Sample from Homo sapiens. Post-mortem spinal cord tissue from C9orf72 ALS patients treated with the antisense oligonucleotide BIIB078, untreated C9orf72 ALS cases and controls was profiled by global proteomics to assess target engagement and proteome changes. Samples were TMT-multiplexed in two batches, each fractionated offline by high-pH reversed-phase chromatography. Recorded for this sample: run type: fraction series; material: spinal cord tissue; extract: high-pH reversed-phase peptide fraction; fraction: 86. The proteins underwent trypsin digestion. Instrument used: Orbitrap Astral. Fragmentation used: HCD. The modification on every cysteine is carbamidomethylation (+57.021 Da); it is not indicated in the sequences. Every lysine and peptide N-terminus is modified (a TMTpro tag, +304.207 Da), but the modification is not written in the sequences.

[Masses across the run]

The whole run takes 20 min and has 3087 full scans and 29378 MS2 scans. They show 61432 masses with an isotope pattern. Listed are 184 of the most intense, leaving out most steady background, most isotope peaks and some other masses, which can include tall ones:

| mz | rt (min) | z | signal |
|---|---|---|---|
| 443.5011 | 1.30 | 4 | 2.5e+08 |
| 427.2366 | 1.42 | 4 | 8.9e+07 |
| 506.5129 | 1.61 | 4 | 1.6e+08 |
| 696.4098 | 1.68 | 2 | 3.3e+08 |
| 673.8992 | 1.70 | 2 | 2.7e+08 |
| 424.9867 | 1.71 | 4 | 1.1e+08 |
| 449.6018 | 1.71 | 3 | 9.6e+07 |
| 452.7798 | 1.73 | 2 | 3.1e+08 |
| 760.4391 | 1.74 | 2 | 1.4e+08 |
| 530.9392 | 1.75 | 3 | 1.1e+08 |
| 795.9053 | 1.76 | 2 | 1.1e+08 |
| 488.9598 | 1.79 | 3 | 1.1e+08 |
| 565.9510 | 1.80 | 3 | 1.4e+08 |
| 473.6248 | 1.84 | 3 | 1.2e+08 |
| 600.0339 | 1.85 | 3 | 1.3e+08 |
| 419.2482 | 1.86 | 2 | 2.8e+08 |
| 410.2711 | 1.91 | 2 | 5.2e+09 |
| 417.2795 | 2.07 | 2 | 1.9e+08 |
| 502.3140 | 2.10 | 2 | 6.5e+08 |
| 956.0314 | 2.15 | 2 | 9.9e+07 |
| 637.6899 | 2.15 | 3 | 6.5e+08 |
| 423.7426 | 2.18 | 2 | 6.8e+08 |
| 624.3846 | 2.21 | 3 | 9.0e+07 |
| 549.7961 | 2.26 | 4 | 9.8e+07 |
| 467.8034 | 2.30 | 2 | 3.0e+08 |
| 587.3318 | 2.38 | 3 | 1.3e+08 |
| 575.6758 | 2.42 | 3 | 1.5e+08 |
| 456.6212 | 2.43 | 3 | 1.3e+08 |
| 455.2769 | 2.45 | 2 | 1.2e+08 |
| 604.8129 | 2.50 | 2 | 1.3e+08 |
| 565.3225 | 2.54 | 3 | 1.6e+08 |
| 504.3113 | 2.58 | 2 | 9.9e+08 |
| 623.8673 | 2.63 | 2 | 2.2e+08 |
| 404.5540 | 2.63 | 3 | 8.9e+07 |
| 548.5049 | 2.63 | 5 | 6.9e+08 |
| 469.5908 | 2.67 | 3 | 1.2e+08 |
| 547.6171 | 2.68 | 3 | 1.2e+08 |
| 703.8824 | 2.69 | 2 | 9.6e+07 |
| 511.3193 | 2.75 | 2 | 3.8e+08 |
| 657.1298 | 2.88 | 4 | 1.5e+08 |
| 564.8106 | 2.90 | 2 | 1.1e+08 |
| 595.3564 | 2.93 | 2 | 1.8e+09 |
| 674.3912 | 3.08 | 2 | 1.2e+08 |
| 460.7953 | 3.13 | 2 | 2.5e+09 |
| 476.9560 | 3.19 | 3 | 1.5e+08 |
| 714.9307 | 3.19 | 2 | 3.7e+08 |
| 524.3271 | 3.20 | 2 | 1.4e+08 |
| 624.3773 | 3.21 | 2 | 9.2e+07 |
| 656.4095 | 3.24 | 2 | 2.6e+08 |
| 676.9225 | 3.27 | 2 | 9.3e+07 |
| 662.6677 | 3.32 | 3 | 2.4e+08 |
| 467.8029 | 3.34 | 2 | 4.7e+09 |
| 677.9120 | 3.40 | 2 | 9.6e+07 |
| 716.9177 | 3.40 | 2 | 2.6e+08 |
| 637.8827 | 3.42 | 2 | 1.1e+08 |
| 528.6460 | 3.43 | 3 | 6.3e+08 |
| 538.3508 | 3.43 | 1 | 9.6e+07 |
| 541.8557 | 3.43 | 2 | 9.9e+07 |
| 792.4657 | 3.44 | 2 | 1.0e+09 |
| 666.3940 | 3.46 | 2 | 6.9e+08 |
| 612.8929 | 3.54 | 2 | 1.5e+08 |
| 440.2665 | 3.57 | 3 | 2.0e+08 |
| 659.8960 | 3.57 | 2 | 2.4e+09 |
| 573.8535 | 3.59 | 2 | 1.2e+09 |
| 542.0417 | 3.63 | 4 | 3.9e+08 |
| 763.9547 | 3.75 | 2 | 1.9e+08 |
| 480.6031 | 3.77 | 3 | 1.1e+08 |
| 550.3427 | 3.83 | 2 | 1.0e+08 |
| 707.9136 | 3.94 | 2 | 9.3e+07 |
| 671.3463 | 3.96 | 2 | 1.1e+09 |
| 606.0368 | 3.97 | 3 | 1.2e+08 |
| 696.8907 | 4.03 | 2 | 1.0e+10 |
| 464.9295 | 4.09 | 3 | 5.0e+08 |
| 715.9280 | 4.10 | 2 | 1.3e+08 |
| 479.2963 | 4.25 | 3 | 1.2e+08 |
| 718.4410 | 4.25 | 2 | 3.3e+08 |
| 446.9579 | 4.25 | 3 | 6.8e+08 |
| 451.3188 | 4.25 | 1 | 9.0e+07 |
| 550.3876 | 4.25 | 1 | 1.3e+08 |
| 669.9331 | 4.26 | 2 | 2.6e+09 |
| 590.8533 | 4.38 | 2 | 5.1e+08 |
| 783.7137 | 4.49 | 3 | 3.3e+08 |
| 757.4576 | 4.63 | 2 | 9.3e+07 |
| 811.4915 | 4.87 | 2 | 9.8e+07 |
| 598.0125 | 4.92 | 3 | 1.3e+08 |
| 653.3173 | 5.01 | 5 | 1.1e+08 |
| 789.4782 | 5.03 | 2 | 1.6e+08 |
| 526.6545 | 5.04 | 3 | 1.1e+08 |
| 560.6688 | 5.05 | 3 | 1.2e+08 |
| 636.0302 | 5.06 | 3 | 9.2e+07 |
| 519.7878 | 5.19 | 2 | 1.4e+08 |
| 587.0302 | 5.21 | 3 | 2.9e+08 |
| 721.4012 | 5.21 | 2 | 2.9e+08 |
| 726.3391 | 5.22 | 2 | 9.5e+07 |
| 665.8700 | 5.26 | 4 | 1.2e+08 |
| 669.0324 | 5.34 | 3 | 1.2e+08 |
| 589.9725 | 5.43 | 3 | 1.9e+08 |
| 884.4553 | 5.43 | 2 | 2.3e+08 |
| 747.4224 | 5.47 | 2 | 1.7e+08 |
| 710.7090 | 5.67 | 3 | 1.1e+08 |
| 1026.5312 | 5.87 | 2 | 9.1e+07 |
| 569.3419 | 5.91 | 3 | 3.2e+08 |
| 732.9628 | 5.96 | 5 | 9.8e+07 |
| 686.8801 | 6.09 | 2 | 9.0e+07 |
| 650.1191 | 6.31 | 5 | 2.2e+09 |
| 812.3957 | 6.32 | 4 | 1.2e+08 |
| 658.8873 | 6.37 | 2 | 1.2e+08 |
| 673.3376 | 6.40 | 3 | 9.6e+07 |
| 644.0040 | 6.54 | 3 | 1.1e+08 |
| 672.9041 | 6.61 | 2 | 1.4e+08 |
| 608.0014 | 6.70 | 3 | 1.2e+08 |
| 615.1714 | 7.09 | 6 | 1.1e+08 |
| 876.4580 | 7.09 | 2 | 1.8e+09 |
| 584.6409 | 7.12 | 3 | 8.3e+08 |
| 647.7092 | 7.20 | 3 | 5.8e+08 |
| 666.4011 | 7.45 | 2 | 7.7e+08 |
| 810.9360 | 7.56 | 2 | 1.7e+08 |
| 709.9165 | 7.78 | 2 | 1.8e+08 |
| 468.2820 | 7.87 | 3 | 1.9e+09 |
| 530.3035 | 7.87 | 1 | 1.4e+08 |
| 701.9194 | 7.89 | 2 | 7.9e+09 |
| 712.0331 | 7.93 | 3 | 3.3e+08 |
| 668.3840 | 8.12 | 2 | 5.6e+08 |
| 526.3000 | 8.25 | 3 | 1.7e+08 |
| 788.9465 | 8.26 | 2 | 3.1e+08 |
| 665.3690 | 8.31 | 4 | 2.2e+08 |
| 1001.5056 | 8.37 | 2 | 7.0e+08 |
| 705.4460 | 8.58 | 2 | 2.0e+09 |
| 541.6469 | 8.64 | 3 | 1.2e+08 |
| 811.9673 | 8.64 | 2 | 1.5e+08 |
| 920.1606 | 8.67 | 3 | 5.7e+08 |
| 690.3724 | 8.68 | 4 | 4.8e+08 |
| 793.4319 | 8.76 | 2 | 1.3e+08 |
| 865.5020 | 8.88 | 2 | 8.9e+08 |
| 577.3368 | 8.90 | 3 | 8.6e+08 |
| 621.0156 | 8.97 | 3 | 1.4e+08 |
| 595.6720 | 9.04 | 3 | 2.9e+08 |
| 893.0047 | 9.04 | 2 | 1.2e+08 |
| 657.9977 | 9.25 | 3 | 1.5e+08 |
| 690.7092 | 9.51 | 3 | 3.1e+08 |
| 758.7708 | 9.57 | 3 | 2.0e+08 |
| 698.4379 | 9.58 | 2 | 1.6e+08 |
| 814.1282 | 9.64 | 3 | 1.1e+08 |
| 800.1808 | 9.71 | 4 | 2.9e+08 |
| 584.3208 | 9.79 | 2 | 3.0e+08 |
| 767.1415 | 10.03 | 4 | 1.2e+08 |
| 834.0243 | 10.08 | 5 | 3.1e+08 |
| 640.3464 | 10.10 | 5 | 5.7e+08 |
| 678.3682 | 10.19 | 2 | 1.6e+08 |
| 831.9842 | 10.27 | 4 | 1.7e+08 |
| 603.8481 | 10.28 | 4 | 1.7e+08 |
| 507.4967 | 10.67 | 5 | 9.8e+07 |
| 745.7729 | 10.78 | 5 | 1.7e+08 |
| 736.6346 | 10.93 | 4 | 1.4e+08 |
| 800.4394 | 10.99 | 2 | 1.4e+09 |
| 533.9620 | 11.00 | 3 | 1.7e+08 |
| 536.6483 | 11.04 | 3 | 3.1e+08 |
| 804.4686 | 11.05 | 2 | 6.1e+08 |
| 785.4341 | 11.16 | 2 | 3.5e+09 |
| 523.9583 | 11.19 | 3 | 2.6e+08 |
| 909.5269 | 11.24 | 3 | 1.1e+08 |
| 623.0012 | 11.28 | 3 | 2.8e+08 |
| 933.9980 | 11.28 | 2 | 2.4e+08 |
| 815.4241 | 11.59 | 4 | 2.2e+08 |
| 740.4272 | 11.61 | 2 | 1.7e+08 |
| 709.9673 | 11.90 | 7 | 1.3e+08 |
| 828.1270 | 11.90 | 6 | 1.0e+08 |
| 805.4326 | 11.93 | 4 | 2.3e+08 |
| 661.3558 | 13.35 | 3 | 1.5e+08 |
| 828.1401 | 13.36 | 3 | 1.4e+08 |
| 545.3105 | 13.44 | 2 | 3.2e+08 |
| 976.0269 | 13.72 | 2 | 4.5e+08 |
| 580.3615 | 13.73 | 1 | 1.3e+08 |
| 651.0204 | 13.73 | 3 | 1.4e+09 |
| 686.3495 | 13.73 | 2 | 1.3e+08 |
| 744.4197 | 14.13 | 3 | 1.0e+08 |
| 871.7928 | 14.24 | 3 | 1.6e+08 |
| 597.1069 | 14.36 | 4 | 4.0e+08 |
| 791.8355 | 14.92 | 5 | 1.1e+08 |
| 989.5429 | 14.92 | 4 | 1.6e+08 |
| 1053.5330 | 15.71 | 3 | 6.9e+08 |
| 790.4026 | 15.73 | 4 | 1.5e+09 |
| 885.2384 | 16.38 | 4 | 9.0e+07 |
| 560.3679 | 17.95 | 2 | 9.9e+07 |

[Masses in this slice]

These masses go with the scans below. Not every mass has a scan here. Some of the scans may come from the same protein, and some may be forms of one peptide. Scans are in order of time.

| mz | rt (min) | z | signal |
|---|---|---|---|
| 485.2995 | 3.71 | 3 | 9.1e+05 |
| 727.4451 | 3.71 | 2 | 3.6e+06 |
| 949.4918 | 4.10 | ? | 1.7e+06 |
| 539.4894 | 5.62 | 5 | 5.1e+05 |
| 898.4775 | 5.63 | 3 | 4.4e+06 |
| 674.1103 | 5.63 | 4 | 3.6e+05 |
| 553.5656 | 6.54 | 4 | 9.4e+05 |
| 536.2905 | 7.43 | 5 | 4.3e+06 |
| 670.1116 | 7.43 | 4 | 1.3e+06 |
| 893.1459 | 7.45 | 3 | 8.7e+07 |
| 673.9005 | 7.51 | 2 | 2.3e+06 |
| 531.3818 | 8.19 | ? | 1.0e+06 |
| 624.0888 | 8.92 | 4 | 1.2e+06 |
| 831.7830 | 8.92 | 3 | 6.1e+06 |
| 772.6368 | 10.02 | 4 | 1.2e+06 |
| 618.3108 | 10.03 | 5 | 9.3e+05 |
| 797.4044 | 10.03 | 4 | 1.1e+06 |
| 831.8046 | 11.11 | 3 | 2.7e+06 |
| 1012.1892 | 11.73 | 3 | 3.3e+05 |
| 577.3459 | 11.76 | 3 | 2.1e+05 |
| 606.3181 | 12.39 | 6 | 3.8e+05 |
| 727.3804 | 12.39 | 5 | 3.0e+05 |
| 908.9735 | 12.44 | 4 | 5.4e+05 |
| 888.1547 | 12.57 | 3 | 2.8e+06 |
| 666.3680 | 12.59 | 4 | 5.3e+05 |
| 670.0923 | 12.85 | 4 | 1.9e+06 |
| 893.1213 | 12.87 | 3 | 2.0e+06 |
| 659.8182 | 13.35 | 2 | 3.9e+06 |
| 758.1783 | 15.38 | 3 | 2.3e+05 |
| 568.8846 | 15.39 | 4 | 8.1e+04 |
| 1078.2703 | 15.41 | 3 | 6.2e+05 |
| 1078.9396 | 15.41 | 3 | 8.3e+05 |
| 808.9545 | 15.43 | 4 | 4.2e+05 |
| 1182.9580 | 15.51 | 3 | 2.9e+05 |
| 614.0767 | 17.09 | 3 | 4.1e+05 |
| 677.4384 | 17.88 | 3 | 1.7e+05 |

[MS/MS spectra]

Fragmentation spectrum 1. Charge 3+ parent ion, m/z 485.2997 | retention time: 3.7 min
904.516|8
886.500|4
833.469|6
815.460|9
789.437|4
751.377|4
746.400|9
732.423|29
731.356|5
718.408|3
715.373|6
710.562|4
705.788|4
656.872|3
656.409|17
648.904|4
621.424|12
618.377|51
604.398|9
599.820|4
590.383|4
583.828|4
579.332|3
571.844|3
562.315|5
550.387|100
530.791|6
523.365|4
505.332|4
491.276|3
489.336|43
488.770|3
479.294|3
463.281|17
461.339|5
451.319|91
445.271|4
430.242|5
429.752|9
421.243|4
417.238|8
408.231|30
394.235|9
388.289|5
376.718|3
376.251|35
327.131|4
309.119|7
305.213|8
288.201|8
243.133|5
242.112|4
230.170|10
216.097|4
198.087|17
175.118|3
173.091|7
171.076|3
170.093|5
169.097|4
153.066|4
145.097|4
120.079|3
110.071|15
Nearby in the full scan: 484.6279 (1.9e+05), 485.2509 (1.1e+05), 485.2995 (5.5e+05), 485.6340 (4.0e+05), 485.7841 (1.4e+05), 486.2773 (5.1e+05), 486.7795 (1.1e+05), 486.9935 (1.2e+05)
Peak identities:
y2: 550.39
y1: 451.32
b3: 618.38
b2: 489.34
b1: 376.25
b4: 732.42
int NT-H2O: 198.09
y3: 621.42
y3-NH3: 604.40
b5-H2O: 815.46
intact tag: 305.21
int TA: 173.09
b5: 833.47
a2: 461.34
int LE: 243.13
int TA-CO: 145.10
a3: 590.38
b6-H2O: 886.50
int NT: 216.10
parent-H2O(3+): 479.29
Peptide call: ALENTAVK
P(correct): 99%
Source protein: Tripeptidyl-peptidase 2 (TPP2, P29144)

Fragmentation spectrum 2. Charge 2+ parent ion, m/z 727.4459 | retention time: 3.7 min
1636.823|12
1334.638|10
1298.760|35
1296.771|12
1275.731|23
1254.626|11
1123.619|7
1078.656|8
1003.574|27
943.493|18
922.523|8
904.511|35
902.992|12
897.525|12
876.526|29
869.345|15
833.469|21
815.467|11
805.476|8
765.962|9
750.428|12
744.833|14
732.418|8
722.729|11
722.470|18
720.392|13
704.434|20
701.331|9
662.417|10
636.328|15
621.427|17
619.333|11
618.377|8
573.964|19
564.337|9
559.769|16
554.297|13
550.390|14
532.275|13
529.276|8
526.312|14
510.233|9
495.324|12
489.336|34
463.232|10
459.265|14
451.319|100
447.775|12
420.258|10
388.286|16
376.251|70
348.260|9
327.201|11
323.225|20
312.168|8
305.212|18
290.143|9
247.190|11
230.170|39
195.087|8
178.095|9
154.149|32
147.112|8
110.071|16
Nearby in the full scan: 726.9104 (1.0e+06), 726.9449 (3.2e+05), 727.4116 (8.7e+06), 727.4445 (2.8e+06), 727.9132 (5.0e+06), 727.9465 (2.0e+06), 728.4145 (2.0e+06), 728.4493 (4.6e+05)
The same neutral mass as scan 1, at another charge and at about the same time. Shared peaks include that scan's b1, b2, b3, b4, b5, y1, y2 and y3.
Peak identities:
y1: 451.32
b1: 376.25
b6: 904.51
b2: 489.34
b7: 1003.57
b5: 833.47
y4: 722.47
intact tag: 305.21
y3: 621.43
y2: 550.39
b5-H2O: 815.47
a1: 348.26
a5: 805.48
b3: 618.38
y7: 1078.66
b4: 732.42
Peptide call: ALENTAVK
P(correct): 99%
Source protein: Tripeptidyl-peptidase 2 (TPP2, P29144)

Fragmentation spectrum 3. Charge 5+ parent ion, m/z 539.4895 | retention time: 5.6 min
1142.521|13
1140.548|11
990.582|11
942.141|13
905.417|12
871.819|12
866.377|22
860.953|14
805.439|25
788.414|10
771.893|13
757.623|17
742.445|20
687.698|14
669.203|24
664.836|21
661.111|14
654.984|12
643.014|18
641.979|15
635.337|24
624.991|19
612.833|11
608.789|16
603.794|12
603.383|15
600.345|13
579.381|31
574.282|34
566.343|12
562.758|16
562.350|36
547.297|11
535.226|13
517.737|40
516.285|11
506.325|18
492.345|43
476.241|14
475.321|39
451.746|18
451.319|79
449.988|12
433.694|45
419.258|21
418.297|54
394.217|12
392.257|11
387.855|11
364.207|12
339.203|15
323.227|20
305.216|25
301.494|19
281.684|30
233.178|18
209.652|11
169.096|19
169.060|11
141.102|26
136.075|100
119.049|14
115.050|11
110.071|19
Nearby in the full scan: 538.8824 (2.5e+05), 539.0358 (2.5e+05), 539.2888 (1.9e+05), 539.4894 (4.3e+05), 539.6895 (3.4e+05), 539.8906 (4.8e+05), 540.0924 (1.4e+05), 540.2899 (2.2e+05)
Peak identities:
imm(Y): 136.08
y1: 451.32
b1: 418.30
b2: 475.32
y2-NH3: 562.35
y2: 579.38
y2-NH3(2+): 281.68
b5: 805.44
intact tag: 305.22
y3: 742.45
imm(H): 110.07
b3: 603.38
int PLQ: 339.20
y11(2+): 860.95
b5-NH3: 788.41
Peptide call: LGQSDPAPLQHQM[Oxidation]DIYQK
P(correct): 90%
Source protein: Transketolase (TKT, P29401)

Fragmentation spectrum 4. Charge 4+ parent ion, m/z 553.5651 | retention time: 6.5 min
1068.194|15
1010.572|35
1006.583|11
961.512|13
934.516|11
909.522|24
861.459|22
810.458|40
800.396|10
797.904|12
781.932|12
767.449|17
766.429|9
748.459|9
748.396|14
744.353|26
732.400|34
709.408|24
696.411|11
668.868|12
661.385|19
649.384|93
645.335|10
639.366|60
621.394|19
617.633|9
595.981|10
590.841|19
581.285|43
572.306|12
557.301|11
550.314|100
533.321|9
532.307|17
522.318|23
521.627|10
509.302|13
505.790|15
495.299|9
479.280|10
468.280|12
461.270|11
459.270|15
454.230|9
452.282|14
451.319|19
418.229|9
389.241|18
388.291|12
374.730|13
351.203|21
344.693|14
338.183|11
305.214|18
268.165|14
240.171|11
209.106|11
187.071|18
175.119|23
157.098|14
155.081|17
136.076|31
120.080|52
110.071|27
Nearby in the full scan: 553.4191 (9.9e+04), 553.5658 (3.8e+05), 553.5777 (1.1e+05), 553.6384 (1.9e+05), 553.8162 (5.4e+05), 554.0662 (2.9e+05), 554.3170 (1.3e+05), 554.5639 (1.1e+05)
Peak identities:
b3: 550.31
b4: 649.38
y12(2+): 639.37
y7: 810.46
y9: 1010.57
y14(2+): 732.40
imm(H): 110.07
y6: 709.41
y8: 909.52
a3: 522.32
y1: 175.12
y11(2+): 590.84
int GE: 187.07
intact tag: 305.21
int PG: 155.08
b3-H2O: 532.31
y4: 459.27
y9(2+): 505.79
int PGI: 268.17
int VG: 157.10
y15(2+): 781.93
int PGITV: 468.28
b2-H2O: 461.27
int VTH: 338.18
b7: 934.52
y15(3+): 521.63
b2: 479.28
b5: 748.46
Peptide call: SSAVVGEPGITVTHLAVNR
P(correct): 99%
Source protein: Transketolase (TKT, P29401)

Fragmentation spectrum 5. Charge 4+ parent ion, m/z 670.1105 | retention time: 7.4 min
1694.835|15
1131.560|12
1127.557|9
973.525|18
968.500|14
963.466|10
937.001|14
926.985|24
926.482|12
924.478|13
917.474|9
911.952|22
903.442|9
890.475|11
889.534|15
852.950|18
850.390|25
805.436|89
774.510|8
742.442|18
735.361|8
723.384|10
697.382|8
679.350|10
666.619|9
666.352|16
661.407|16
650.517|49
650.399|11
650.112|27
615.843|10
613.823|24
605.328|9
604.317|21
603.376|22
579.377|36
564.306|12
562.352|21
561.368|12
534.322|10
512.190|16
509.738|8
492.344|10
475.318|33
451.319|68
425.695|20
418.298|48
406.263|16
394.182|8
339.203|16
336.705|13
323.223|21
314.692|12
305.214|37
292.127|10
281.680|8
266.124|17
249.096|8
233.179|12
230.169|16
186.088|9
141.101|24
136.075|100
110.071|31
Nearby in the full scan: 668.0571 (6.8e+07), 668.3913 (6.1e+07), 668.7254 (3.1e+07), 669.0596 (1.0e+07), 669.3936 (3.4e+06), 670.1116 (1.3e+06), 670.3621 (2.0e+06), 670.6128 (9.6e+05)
Against scan 3, this peptide measures about 16.00 Da lighter. Shared peaks include scan 3's b1, b2, b3, b5, y1, y2 and y3. Moved by the same mass, divided by the ion's charge: scan 3's y11(2+) to 852.95.
Peak identities:
imm(Y): 136.08
b5: 805.44
y1: 451.32
b1: 418.30
intact tag: 305.21
y2: 579.38
b2: 475.32
imm(H): 110.07
b3: 603.38
b14(2+): 911.95
y2-NH3: 562.35
int PLQHQ: 604.32
b7: 973.53
y11(2+): 852.95
y3: 742.44
int QH: 266.12
int HQMD: 512.19
int PLQ: 339.20
b15(2+): 968.50
y13(2+): 937.00
y2-H2O: 561.37
int YQ: 292.13
b14-NH3(2+): 903.44
int GQ: 186.09
int PLQHQM: 735.36
y2-NH3(2+): 281.68
int QHQ: 394.18
Peptide call: LGQSDPAPLQHQMDIYQK
P(correct): 99%
Source protein: Transketolase (TKT, P29401)

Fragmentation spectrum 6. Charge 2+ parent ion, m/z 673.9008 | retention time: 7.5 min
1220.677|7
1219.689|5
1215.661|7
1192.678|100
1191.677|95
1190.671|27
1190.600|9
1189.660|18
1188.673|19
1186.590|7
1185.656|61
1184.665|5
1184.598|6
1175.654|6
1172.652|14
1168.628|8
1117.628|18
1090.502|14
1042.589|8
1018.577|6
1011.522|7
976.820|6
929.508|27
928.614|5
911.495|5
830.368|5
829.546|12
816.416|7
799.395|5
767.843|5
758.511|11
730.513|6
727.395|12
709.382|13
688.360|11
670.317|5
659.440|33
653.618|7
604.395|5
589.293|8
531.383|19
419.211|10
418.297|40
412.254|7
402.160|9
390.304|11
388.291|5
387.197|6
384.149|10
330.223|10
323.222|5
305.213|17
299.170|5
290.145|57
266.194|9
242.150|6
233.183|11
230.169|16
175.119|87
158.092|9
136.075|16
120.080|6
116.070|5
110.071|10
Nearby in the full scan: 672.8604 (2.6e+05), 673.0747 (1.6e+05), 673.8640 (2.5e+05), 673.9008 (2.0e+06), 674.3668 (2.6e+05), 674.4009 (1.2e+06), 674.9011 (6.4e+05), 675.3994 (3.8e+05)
Peak identities:
y1: 175.12
y2: 290.15
b1: 418.30
b3: 659.44
y8: 929.51
b2: 531.38
intact tag: 305.21
b5: 829.55
b4: 758.51
y6: 688.36
a1: 390.30
y3-NH3: 402.16
y1-NH3: 158.09
y5: 589.29
y7: 816.42
int LQVA: 412.25
a4: 730.51
b6: 928.61
y7-NH3: 799.40
int QVA: 299.17
y8-H2O: 911.50
Peptide call: LLQVAVEDR
P(correct): 99%
Source protein: Dystrophin (DMD, P11532)

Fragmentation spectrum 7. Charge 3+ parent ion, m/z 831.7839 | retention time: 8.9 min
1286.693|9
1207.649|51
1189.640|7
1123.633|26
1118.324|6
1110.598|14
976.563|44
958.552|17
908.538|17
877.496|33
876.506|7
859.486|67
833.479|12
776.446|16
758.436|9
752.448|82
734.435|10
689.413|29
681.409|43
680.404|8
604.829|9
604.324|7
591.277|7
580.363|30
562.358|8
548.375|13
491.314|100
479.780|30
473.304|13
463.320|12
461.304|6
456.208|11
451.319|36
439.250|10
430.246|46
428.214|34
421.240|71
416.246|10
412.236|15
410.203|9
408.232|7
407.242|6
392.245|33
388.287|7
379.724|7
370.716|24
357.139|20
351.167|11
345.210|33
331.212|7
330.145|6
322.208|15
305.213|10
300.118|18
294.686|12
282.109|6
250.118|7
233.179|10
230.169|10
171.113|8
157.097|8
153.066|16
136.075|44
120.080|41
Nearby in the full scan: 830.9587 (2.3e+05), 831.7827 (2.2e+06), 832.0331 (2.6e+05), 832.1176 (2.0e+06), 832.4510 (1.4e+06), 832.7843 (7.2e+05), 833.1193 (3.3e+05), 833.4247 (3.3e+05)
Peak identities:
b2: 491.31
y4: 752.45
b6-H2O: 859.49
y9: 1207.65
b7: 976.56
imm(Y): 136.08
y3: 681.41
imm(F): 120.08
y1: 451.32
b6: 877.50
b1: 392.25
y2: 580.36
b4: 689.41
b8: 1123.63
int PSDG: 357.14
int PSD: 300.12
y6: 908.54
b7-H2O: 958.55
b5: 776.45
y8: 1110.60
b2-H2O: 473.30
a2: 463.32
int PSDGV: 456.21
intact tag: 305.21
y4-H2O: 734.44
b5-H2O: 758.44
y9(2+) iso1: 604.83
b9: 1286.69
int GV: 157.10
int VA: 171.11
y2-H2O: 562.36
y9(2+): 604.32
y9-H2O: 1189.64
int PSD-H2O: 282.11
Peptide call: SVPTSTVFYPSDGVATEK
P(correct): 99%
Source protein: Transketolase (TKT, P29401)

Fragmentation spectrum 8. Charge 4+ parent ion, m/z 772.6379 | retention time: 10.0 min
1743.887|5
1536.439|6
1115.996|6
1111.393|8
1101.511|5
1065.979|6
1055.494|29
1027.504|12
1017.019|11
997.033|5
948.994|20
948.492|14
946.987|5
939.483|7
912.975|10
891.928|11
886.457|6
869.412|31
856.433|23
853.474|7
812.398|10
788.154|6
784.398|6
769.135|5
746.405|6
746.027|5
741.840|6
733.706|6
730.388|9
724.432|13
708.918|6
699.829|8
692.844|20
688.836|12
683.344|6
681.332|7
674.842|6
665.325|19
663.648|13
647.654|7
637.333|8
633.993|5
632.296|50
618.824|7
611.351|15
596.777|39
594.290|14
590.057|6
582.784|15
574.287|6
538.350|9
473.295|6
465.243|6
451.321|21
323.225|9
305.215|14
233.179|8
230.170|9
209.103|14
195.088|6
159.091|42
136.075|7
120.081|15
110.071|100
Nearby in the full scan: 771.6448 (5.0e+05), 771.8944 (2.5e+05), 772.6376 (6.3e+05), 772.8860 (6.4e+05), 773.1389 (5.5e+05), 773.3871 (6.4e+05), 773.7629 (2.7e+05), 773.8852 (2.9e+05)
Peak identities:
imm(H): 110.07
b8(2+): 632.30
imm(W): 159.09
b7(2+): 596.78
b5: 869.41
b6: 1055.49
y12(2+): 856.43
y1: 451.32
y14(2+) iso1: 948.99
b3: 665.33
imm(F): 120.08
y2: 611.35
b2: 594.29
int HA: 209.10
intact tag: 305.22
y14(2+): 948.49
y3: 724.43
b9(2+): 688.84
b13(2+): 891.93
y15(2+): 1017.02
y13(2+): 912.98
b4: 812.40
a3: 637.33
y14-H2O(2+): 939.48
y4: 853.47
a4: 784.40
int GH: 195.09
y10-NH3(2+): 741.84
b1: 465.24
Peptide call: CEAFGWHAIIVDGHSVEELCK, carrying a sodium ion in place of a proton (+21.982 Da) at an undetermined site
P(correct): 90%
Source protein: Transketolase (TKT, P29401)

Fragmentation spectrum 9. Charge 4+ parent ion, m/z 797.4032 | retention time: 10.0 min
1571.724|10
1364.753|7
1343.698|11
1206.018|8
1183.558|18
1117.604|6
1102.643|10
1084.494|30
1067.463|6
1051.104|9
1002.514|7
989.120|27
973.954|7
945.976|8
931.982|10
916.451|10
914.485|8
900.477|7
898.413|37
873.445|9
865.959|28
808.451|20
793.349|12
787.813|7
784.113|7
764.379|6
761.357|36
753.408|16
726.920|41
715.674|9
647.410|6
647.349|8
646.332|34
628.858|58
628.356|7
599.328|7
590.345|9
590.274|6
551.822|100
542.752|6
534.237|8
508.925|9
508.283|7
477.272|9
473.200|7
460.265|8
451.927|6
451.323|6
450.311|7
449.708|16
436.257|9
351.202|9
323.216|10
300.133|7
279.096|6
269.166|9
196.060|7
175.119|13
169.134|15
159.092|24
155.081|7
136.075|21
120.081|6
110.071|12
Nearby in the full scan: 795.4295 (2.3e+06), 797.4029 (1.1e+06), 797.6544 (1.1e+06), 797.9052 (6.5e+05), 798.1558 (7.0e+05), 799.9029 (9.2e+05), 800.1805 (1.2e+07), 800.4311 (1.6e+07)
Peak identities:
b4(2+): 551.82
b6(2+): 628.86
b8(2+): 726.92
y7: 898.41
y6: 761.36
y5: 646.33
y8: 1084.49
b10(2+): 865.96
imm(W): 159.09
imm(Y): 136.08
b9(2+): 808.45
y9: 1183.56
y7(2+): 449.71
y1: 175.12
imm(H): 110.07
y12: 1571.72
b4: 1102.64
int PGPV: 351.20
y8-NH3(2+): 534.24
b11(2+): 945.98
y3: 460.27
b12(2+): 1002.51
int PG: 155.08
y8-NH3: 1067.46
y8(2+): 542.75
int YD: 279.10
Peptide call: KYSDPGPVYDCLVWHDGEVWR
P(correct): 99%
Source protein: Tripeptidyl-peptidase 2 (TPP2, P29144)

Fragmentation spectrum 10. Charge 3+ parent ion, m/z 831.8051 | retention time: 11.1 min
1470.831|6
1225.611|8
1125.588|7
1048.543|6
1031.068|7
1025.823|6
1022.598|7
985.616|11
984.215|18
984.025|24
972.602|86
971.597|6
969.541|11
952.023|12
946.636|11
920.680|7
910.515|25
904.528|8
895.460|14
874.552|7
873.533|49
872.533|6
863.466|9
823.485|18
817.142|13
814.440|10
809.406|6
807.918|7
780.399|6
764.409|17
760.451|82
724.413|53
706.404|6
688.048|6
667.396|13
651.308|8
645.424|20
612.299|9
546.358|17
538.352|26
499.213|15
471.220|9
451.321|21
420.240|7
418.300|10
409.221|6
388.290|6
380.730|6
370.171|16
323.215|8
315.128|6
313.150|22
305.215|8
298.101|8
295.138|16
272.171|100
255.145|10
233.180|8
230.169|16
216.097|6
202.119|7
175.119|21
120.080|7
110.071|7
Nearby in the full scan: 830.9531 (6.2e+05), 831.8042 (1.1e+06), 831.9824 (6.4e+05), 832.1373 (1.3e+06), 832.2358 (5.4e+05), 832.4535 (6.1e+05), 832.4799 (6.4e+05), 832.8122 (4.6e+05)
Peak identities:
b6: 972.60
b4: 760.45
y4: 724.41
b5: 873.53
y2: 538.35
y6: 910.52
int PSQ: 313.15
y1: 451.32
b3: 645.42
y5: 823.49
b2: 546.36
int PSQ-H2O: 295.14
int PSQG: 370.17
int PSQGE: 499.21
y3: 667.40
b1: 418.30
int PSQGEI: 612.30
intact tag: 305.22
int QGE: 315.13
b11: 1470.83
int SQ: 216.10
y4-H2O: 706.40
Peptide call: LQVDIVPSQGEISVGESK
P(correct): 99%
Source protein: Neural cell adhesion molecule 1 (NCAM1, P13591)

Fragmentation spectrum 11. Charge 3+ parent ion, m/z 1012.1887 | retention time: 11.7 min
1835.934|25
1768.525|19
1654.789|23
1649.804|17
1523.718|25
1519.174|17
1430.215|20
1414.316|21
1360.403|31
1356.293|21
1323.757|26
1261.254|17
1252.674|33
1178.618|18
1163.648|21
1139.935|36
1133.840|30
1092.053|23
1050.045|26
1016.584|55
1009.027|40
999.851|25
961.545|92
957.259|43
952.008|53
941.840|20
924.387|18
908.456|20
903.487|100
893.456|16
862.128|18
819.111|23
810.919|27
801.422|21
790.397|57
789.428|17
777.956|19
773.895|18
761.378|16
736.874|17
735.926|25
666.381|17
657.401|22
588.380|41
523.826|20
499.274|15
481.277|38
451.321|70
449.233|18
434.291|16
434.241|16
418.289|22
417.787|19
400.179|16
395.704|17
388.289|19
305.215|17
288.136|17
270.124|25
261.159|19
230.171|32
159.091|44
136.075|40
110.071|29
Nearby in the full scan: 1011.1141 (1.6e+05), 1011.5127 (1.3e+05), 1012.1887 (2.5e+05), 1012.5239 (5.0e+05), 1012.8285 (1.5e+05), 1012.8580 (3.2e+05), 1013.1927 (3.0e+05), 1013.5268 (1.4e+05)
Peak identities:
b5: 903.49
y5: 961.55
y1: 451.32
b4: 790.40
b6: 1016.58
y2: 588.38
imm(Y): 136.08
y5(2+): 481.28
y8: 1252.67
imm(H): 110.07
b7: 1163.65
y18-H2O(2+): 1178.62
intact tag: 305.22
y10(2+): 736.87
y1-NH3: 434.29
Peptide call: NQNEIIFGLNDGYYGAPFEHK
P(correct): 90%
Source protein: UV radiation resistance-associated gene protein (UVRAG, Q9P2Y5)

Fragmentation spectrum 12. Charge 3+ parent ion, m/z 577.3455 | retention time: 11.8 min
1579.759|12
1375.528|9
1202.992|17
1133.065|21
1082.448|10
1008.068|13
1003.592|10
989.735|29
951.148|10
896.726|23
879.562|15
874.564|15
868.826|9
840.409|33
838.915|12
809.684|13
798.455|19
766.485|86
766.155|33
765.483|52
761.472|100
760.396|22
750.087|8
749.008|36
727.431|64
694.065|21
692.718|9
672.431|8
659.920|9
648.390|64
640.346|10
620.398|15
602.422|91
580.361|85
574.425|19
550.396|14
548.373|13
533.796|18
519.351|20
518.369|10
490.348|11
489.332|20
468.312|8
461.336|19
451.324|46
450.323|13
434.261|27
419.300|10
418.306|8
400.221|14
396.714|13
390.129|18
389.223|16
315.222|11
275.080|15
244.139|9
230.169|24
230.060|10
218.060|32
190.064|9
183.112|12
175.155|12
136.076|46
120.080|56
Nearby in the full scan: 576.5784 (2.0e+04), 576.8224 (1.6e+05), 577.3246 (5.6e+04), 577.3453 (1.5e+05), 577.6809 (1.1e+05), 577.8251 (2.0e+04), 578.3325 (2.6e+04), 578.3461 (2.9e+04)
Peak identities:
b4: 761.47
y2: 580.36
b3: 648.39
y3: 727.43
imm(F): 120.08
y1: 451.32
b2: 519.35
a3: 620.40
b5: 874.56
b6: 1003.59
Peptide call: TIELIEFEK
P(correct): 99%
Source protein: DNA-directed RNA polymerase III subunit RPC2 (POLR3B, Q9NW08)

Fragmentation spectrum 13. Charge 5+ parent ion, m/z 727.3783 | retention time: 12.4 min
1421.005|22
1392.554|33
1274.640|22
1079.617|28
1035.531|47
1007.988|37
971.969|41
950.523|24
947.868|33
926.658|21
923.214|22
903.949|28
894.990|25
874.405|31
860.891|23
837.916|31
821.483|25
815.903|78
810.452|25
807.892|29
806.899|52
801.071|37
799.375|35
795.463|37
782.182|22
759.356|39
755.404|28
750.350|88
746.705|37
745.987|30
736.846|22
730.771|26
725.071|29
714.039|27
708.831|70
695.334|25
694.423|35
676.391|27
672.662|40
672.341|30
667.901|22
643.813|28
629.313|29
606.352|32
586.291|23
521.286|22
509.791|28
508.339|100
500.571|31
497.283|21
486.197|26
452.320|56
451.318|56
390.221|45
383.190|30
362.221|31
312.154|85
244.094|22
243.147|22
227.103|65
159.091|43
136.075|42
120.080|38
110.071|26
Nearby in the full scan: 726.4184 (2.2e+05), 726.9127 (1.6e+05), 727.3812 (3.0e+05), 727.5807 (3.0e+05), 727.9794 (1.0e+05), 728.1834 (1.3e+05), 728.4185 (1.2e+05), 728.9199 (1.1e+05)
Peak identities:
y2: 508.34
b11-H2O(2+): 750.35
int PVD: 312.15
b12(2+): 815.90
b10(2+): 708.83
y1: 451.32
b12-H2O(2+): 806.90
y6-H2O: 1035.53
imm(W): 159.09
imm(Y): 136.08
b11(2+): 759.36
y4: 795.46
y3: 694.42
int PVDA: 383.19
imm(H): 110.07
y12(2+): 810.45
b8(2+): 586.29
b2: 521.29
Peptide call: ESGGHHYVNMTLPVDAVISVAPEETWGK with an M+1 precursor
P(correct): 90%
Source protein: Ufm1-specific protease 2 (UFSP2, Q9NUQ7)

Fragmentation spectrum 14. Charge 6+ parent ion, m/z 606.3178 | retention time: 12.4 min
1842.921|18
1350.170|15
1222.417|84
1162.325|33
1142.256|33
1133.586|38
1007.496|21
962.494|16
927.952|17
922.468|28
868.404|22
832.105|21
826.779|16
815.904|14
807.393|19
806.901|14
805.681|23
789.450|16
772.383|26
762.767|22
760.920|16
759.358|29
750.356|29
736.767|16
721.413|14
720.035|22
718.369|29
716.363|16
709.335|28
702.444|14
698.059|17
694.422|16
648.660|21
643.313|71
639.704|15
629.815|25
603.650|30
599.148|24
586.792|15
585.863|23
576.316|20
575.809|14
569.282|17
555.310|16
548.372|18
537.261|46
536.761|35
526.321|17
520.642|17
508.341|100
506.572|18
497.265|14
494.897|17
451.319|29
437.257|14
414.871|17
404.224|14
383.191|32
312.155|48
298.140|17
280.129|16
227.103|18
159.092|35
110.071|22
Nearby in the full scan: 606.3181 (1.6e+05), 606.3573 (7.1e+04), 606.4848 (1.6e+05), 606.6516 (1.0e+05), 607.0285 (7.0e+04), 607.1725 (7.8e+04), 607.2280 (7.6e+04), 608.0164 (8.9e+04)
Peak identities:
y2: 508.34
b9(2+): 643.31
int PVD: 312.16
b7(2+) iso1: 537.26
y7-NH3: 1133.59
imm(W): 159.09
b7(2+): 536.76
int PVDA: 383.19
b11-H2O(2+): 750.36
b11(2+): 759.36
y1: 451.32
b5: 772.38
imm(H): 110.07
y7(2+) iso1: 576.32
b12-NH3(2+): 807.39
b11(3+): 506.57
int APE: 298.14
y3: 694.42
int APE-H2O: 280.13
y11(2+): 760.92
b12(2+): 815.90
y7(2+): 575.81
b12-H2O(2+): 806.90
Peptide call: ESGGHHYVNMTLPVDAVISVAPEETWGK with an M+1 precursor
P(correct): 90%
Source protein: Ufm1-specific protease 2 (UFSP2, Q9NUQ7)

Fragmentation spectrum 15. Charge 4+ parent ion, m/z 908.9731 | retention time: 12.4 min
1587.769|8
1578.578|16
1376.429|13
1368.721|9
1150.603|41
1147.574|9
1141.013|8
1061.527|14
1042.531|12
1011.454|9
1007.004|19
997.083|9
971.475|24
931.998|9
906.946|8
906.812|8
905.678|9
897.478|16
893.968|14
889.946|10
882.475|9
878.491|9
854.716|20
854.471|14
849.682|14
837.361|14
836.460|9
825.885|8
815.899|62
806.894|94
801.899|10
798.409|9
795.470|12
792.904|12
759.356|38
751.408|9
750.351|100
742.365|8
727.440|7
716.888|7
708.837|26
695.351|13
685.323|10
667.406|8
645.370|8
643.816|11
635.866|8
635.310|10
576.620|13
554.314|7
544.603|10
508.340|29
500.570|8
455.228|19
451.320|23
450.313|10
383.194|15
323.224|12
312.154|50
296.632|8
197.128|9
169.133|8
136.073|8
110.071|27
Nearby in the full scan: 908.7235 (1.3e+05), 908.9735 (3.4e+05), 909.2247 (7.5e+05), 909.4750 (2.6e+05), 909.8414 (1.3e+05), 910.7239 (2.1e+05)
Peak identities:
b11-H2O(2+): 750.35
b12-H2O(2+): 806.89
b12(2+): 815.90
int PVD: 312.15
y7: 1150.60
b11(2+): 759.36
y2: 508.34
imm(H): 110.07
b10(2+): 708.84
b15(2+): 971.48
y1: 451.32
b16(2+): 1007.00
b6(2+): 455.23
int PVDA: 383.19
b13(3+): 576.62
y4: 795.47
int PV: 197.13
b19-H2O(2+): 1147.57
int PV-CO: 169.13
Peptide call: ESGGHHYVNMTLPVDAVISVAPEETWGK with an M+1 precursor
P(correct): 90%
Source protein: Ufm1-specific protease 2 (UFSP2, Q9NUQ7)

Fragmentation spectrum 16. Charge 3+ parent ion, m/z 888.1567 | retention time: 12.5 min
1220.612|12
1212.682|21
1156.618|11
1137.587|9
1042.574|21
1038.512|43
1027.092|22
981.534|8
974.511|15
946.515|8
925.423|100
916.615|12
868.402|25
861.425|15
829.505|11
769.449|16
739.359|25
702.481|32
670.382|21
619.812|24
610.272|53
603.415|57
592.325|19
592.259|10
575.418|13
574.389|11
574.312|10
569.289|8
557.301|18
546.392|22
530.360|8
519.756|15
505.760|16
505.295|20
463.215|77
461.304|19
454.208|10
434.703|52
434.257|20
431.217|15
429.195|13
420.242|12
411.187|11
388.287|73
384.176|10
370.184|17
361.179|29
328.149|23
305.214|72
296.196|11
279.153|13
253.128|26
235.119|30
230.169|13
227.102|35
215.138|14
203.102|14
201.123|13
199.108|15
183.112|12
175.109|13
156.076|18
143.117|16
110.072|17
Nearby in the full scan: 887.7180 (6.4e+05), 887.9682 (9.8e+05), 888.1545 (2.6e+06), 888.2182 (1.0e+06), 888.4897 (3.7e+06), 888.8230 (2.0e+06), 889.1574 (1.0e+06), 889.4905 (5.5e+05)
Peak identities:
b6: 925.42
intact tag: 305.21
int GLK: 603.42
y5: 610.27
b7: 1038.51
int VGLK: 702.48
b5: 868.40
b4: 739.36
int PET: 328.15
b14(2+): 1027.09
y6: 1042.57
y8: 1212.68
b2: 505.30
b1: 434.26
b3: 592.33
b6-CH4SO: 861.43
b7-CH4SO: 974.51
int PETT: 429.20
b9-H2O: 1220.61
b3-H2O: 574.31
y5-H2O: 592.26
y3: 384.18
b8: 1137.59
Peptide call: EASM[Oxidation]EGIVTIVGLKPETTY
P(correct): 99%
Source protein: Neural cell adhesion molecule 1 (NCAM1, P13591)

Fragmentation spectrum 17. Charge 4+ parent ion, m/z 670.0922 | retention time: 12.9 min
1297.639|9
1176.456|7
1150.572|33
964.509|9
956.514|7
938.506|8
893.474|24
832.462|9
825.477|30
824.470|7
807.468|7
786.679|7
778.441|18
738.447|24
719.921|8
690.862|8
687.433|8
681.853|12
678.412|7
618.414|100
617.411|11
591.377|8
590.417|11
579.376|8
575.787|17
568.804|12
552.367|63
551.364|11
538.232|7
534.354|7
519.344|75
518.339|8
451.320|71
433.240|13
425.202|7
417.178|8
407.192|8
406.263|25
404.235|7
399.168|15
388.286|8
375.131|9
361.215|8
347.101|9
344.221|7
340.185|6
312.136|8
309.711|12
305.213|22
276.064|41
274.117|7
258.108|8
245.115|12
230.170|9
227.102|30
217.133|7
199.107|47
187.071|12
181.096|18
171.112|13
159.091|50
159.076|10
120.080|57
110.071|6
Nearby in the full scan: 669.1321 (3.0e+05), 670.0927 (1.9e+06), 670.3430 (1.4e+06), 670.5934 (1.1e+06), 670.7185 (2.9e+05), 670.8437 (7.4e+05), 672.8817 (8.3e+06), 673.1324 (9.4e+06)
Peak identities:
b3: 618.41
b2: 519.34
y1: 451.32
y2: 552.37
imm(F): 120.08
imm(W): 159.09
int PT: 199.11
int CD: 276.06
b8: 1150.57
y4: 825.48
int PE: 227.10
b1: 406.26
b5: 893.47
y3: 738.45
intact tag: 305.21
b4: 778.44
int PT-H2O: 181.10
int PT-CO: 171.11
int DA: 187.07
y7-H2O(2+): 568.80
y9-H2O(2+): 681.85
a3: 590.42
int DA-CO: 159.08
b9: 1297.64
int CDA: 347.10
b6: 964.51
int VCD: 375.13
y3-NH3(2+): 361.22
int PTMS: 417.18
int AEG: 258.11
y9(2+): 690.86
y5-H2O: 938.51
y4-H2O: 807.47
y5: 956.51
int SW: 274.12
y2-H2O: 534.35
int PEPT: 425.20
y4-H2O(2+): 404.24
Peptide call: TLVCDAEGFPEPTMSWTK
P(correct): 99%
Source protein: Neural cell adhesion molecule 1 (NCAM1, P13591)

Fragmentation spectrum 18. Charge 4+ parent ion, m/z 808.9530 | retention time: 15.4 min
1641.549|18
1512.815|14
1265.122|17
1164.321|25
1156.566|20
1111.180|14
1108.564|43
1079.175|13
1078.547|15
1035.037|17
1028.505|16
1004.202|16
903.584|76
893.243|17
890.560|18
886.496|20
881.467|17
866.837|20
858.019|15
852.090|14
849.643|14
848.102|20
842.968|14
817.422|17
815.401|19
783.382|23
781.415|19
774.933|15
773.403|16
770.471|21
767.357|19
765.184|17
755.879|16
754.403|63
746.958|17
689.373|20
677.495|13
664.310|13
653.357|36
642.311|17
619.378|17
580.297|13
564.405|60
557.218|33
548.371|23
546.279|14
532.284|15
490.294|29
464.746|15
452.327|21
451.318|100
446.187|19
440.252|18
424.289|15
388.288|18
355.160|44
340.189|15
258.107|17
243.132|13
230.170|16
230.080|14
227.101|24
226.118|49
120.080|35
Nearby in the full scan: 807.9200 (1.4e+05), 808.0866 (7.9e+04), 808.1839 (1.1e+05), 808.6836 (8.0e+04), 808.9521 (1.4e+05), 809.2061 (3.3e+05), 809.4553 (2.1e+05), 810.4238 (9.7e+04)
Peak identities:
y1: 451.32
y5: 903.58
b4: 754.40
y2: 564.41
int PQE: 355.16
b7: 1108.56
b3: 653.36
int PDSEQ: 557.22
b2: 490.29
int LPE: 340.19
y3: 677.50
Peptide call: NAYTPQEIVGGIPDSEQLLPELLK
P(correct): 90%
Source protein: N-acetylgalactosamine-6-sulfatase (GALNS, P34059)

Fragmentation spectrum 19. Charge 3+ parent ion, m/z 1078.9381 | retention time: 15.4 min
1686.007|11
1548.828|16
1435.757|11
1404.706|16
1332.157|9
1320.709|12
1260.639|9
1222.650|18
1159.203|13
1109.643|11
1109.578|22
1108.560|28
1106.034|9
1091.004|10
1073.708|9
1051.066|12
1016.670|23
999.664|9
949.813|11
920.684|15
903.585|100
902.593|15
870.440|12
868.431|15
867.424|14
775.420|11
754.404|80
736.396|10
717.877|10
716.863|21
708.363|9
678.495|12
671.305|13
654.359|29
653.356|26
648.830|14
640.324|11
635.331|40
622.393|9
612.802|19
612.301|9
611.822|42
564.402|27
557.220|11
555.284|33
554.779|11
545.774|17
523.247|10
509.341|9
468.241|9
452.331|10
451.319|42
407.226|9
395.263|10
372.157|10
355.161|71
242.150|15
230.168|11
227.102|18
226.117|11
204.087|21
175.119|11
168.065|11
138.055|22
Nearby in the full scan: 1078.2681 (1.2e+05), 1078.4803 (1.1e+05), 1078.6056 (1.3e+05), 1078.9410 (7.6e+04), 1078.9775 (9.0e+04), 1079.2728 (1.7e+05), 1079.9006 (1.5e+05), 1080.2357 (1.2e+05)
Peak identities:
y5: 903.59
b4: 754.40
int PQE: 355.16
y1: 451.32
b3 iso1: 654.36
b7: 1108.56
y2: 564.40
b3: 653.36
y6: 1016.67
b9: 1320.71
int PDSEQ: 557.22
b4-H2O: 736.40
int PQEI: 468.24
Peptide call: NAYTPQEIVGGIPDSEQLLPELLK with an M+2 precursor
P(correct): 90%
Source protein: N-acetylgalactosamine-6-sulfatase (GALNS, P34059)

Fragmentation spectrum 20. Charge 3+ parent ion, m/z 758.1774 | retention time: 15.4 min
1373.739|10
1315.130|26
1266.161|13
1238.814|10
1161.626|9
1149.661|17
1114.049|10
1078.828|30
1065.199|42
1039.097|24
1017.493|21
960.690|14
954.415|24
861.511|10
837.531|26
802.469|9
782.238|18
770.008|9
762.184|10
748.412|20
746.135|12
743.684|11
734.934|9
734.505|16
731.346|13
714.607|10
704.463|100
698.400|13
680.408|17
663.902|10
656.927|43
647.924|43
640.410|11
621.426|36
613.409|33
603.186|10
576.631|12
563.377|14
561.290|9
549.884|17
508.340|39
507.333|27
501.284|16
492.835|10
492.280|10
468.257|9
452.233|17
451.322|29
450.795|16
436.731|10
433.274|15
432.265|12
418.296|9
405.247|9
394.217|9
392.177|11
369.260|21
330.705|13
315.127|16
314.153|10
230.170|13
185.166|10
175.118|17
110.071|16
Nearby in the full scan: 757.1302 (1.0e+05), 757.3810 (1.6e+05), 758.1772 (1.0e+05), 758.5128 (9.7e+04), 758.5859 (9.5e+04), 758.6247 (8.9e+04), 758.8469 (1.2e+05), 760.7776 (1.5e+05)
Peak identities:
b7-H2O(2+): 704.46
b6(2+): 656.93
b6-H2O(2+): 647.92
y2: 508.34
y3: 621.43
b5(2+): 613.41
y1: 451.32
b3(2+): 507.33
b1(2+): 369.26
b2(2+): 450.80
y4: 734.51
y6: 960.69
b8(2+): 770.01
Peptide call: KYILVSLILLGK
P(correct): 99%
Source protein: COP9 signalosome complex subunit 3 (COPS3, Q9UNS2)

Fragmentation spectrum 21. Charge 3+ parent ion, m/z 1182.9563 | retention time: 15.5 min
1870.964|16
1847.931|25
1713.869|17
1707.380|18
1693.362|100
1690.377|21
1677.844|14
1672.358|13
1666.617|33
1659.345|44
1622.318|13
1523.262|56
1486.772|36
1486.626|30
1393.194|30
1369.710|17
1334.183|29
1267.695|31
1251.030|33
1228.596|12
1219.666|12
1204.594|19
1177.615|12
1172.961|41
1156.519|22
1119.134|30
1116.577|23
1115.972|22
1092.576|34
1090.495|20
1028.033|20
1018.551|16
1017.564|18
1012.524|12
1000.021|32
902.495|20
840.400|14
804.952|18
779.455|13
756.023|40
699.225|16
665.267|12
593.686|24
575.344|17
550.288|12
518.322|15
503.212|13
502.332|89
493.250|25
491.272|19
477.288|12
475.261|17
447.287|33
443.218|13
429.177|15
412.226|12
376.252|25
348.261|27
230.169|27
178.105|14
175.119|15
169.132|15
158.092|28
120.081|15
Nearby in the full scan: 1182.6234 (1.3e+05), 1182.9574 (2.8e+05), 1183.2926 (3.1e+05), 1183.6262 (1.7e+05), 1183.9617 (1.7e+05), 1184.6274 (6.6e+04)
Peak identities: none made
Peptide call: unknown

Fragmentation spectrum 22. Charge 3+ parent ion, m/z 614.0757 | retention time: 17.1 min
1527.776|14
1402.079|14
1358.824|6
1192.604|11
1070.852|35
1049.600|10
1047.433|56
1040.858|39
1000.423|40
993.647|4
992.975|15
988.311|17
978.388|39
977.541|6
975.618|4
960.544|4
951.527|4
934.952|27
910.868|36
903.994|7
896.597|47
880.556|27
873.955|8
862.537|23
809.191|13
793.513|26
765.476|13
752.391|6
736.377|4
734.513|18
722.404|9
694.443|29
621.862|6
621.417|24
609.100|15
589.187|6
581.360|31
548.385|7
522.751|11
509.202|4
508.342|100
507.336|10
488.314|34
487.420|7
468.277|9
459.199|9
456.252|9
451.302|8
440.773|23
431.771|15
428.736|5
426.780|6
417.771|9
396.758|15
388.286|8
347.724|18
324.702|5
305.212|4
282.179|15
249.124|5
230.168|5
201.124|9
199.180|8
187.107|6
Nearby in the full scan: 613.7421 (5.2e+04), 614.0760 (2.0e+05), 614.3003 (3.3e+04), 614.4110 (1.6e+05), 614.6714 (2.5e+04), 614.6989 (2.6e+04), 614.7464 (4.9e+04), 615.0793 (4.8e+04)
Against scan 20, the neutral mass is about 432.31 Da lighter. Recurring here: scan 20's y2, y3 and y4.
Peak identities:
y2: 508.34
b2: 581.36
b3: 694.44
b5: 880.56
b4: 793.51
y3: 621.42
b5-H2O: 862.54
y4: 734.51
b1: 468.28
intact tag: 305.21
b6: 993.65
b6-H2O: 975.62
Peptide call: YILVSLILLGK
P(correct): 99%
Source protein: COP9 signalosome complex subunit 3 (COPS3, Q9UNS2)

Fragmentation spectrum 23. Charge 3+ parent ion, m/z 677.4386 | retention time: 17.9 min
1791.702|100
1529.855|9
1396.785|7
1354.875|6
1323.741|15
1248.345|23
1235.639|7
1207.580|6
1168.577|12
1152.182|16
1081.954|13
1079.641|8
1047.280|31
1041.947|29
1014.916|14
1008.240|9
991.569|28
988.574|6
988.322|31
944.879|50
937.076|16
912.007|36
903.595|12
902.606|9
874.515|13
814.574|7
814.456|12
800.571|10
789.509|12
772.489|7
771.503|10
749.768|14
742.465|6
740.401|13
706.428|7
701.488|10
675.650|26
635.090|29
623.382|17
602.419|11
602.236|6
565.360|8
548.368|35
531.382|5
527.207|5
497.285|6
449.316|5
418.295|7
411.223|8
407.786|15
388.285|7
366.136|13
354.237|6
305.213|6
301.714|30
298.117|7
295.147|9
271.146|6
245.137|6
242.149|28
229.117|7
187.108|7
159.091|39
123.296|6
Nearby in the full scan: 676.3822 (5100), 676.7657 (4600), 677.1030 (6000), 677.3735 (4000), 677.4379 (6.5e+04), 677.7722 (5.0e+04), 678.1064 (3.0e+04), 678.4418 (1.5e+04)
Peak identities:
imm(W): 159.09
y2: 548.37
y4: 789.51
b3: 602.42
y4-H2O: 771.50
b4: 701.49
y5: 902.61
y4-NH3: 772.49
b1: 418.30
b5: 814.57
y9-NH3(2+): 706.43
intact tag: 305.21
b2: 531.38
Peptide call: ILAVLQWLQLPK
P(correct): 99%
Source protein: Ectonucleotide pyrophosphatase/phosphodiesterase family member 1 (ENPP1, P22413)

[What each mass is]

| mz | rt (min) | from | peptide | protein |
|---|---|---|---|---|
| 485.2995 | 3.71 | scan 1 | ALENTAVK | TPP2 |
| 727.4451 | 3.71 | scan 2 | ALENTAVK | TPP2 |
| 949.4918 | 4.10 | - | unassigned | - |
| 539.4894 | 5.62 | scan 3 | LGQSDPAPLQHQM[Oxidation]DIYQK | TKT |
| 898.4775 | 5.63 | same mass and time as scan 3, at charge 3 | LGQSDPAPLQHQM[Oxidation]DIYQK | TKT |
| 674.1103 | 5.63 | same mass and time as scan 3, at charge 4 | LGQSDPAPLQHQM[Oxidation]DIYQK | TKT |
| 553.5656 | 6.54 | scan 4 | SSAVVGEPGITVTHLAVNR | TKT |
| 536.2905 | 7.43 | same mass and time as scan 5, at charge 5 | LGQSDPAPLQHQMDIYQK | TKT |
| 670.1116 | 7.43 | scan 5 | LGQSDPAPLQHQMDIYQK | TKT |
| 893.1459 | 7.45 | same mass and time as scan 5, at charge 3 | LGQSDPAPLQHQMDIYQK | TKT |
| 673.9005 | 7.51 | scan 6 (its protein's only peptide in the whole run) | LLQVAVEDR | DMD (rests on one peptide) |
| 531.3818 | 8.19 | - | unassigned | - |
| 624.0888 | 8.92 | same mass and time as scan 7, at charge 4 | SVPTSTVFYPSDGVATEK | TKT |
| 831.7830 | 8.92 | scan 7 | SVPTSTVFYPSDGVATEK | TKT |
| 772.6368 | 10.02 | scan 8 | CEAFGWHAIIVDGHSVEELCK + a sodium ion in place of a proton (+21.982 Da) (site open) | TKT |
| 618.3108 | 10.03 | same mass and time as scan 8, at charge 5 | CEAFGWHAIIVDGHSVEELCK with a sodium ion in place of a proton (+21.982 Da); the site is not settled | TKT |
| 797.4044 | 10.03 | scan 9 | KYSDPGPVYDCLVWHDGEVWR | TPP2 |
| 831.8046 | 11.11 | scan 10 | LQVDIVPSQGEISVGESK | NCAM1 |
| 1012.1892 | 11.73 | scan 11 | NQNEIIFGLNDGYYGAPFEHK | UVRAG |
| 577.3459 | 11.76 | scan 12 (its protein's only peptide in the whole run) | TIELIEFEK | POLR3B (rests on one peptide) |
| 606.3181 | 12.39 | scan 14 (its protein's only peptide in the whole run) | ESGGHHYVNMTLPVDAVISVAPEETWGK with an M+1 precursor | UFSP2 (rests on one peptide) |
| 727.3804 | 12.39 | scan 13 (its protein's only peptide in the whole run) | ESGGHHYVNMTLPVDAVISVAPEETWGK with an M+1 precursor | UFSP2 (rests on one peptide) |
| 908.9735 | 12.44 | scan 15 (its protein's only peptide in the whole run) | ESGGHHYVNMTLPVDAVISVAPEETWGK with an M+1 precursor | UFSP2 (rests on one peptide) |
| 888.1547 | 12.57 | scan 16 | EASM[Oxidation]EGIVTIVGLKPETTY | NCAM1 |
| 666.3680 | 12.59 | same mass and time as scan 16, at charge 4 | EASM[Oxidation]EGIVTIVGLKPETTY | NCAM1 |
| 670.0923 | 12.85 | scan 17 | TLVCDAEGFPEPTMSWTK | NCAM1 |
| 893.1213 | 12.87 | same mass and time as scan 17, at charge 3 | TLVCDAEGFPEPTMSWTK | NCAM1 |
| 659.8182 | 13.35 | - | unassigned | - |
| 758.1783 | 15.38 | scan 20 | KYILVSLILLGK | COPS3 |
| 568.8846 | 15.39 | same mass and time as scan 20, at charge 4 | KYILVSLILLGK | COPS3 |
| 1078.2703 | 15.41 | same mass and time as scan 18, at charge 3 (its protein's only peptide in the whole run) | NAYTPQEIVGGIPDSEQLLPELLK | GALNS (rests on one peptide) |
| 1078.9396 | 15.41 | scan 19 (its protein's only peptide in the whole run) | NAYTPQEIVGGIPDSEQLLPELLK with an M+2 precursor | GALNS (rests on one peptide) |
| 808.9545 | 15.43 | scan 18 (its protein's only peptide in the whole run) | NAYTPQEIVGGIPDSEQLLPELLK | GALNS (rests on one peptide) |
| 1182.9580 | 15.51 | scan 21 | unassigned | - |
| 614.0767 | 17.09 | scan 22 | YILVSLILLGK | COPS3 |
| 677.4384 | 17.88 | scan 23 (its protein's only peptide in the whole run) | ILAVLQWLQLPK | ENPP1 (rests on one peptide) |

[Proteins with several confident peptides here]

- Scans 1, 2 and 9: 2 peptides of Tripeptidyl-peptidase 2 (TPP2, P29144). These scans cover residues 187-207 and 481-488 of its 1249 residues.
- Scans 3, 4, 5, 7 and 8: 4 peptides of Transketolase (TKT, P29401). These scans cover residues 187-204, 206-226, 439-456 and 573-591 of its 623 residues.
- Scans 10, 16 and 17: 3 peptides of Neural cell adhesion molecule 1 (NCAM1, P13591). These scans cover residues 20-37, 232-249 and 564-582 of its 858 residues.
- Scans 20 and 22: 2 peptides of COP9 signalosome complex subunit 3 (COPS3, Q9UNS2). These scans cover residues 226-237 of its 423 residues.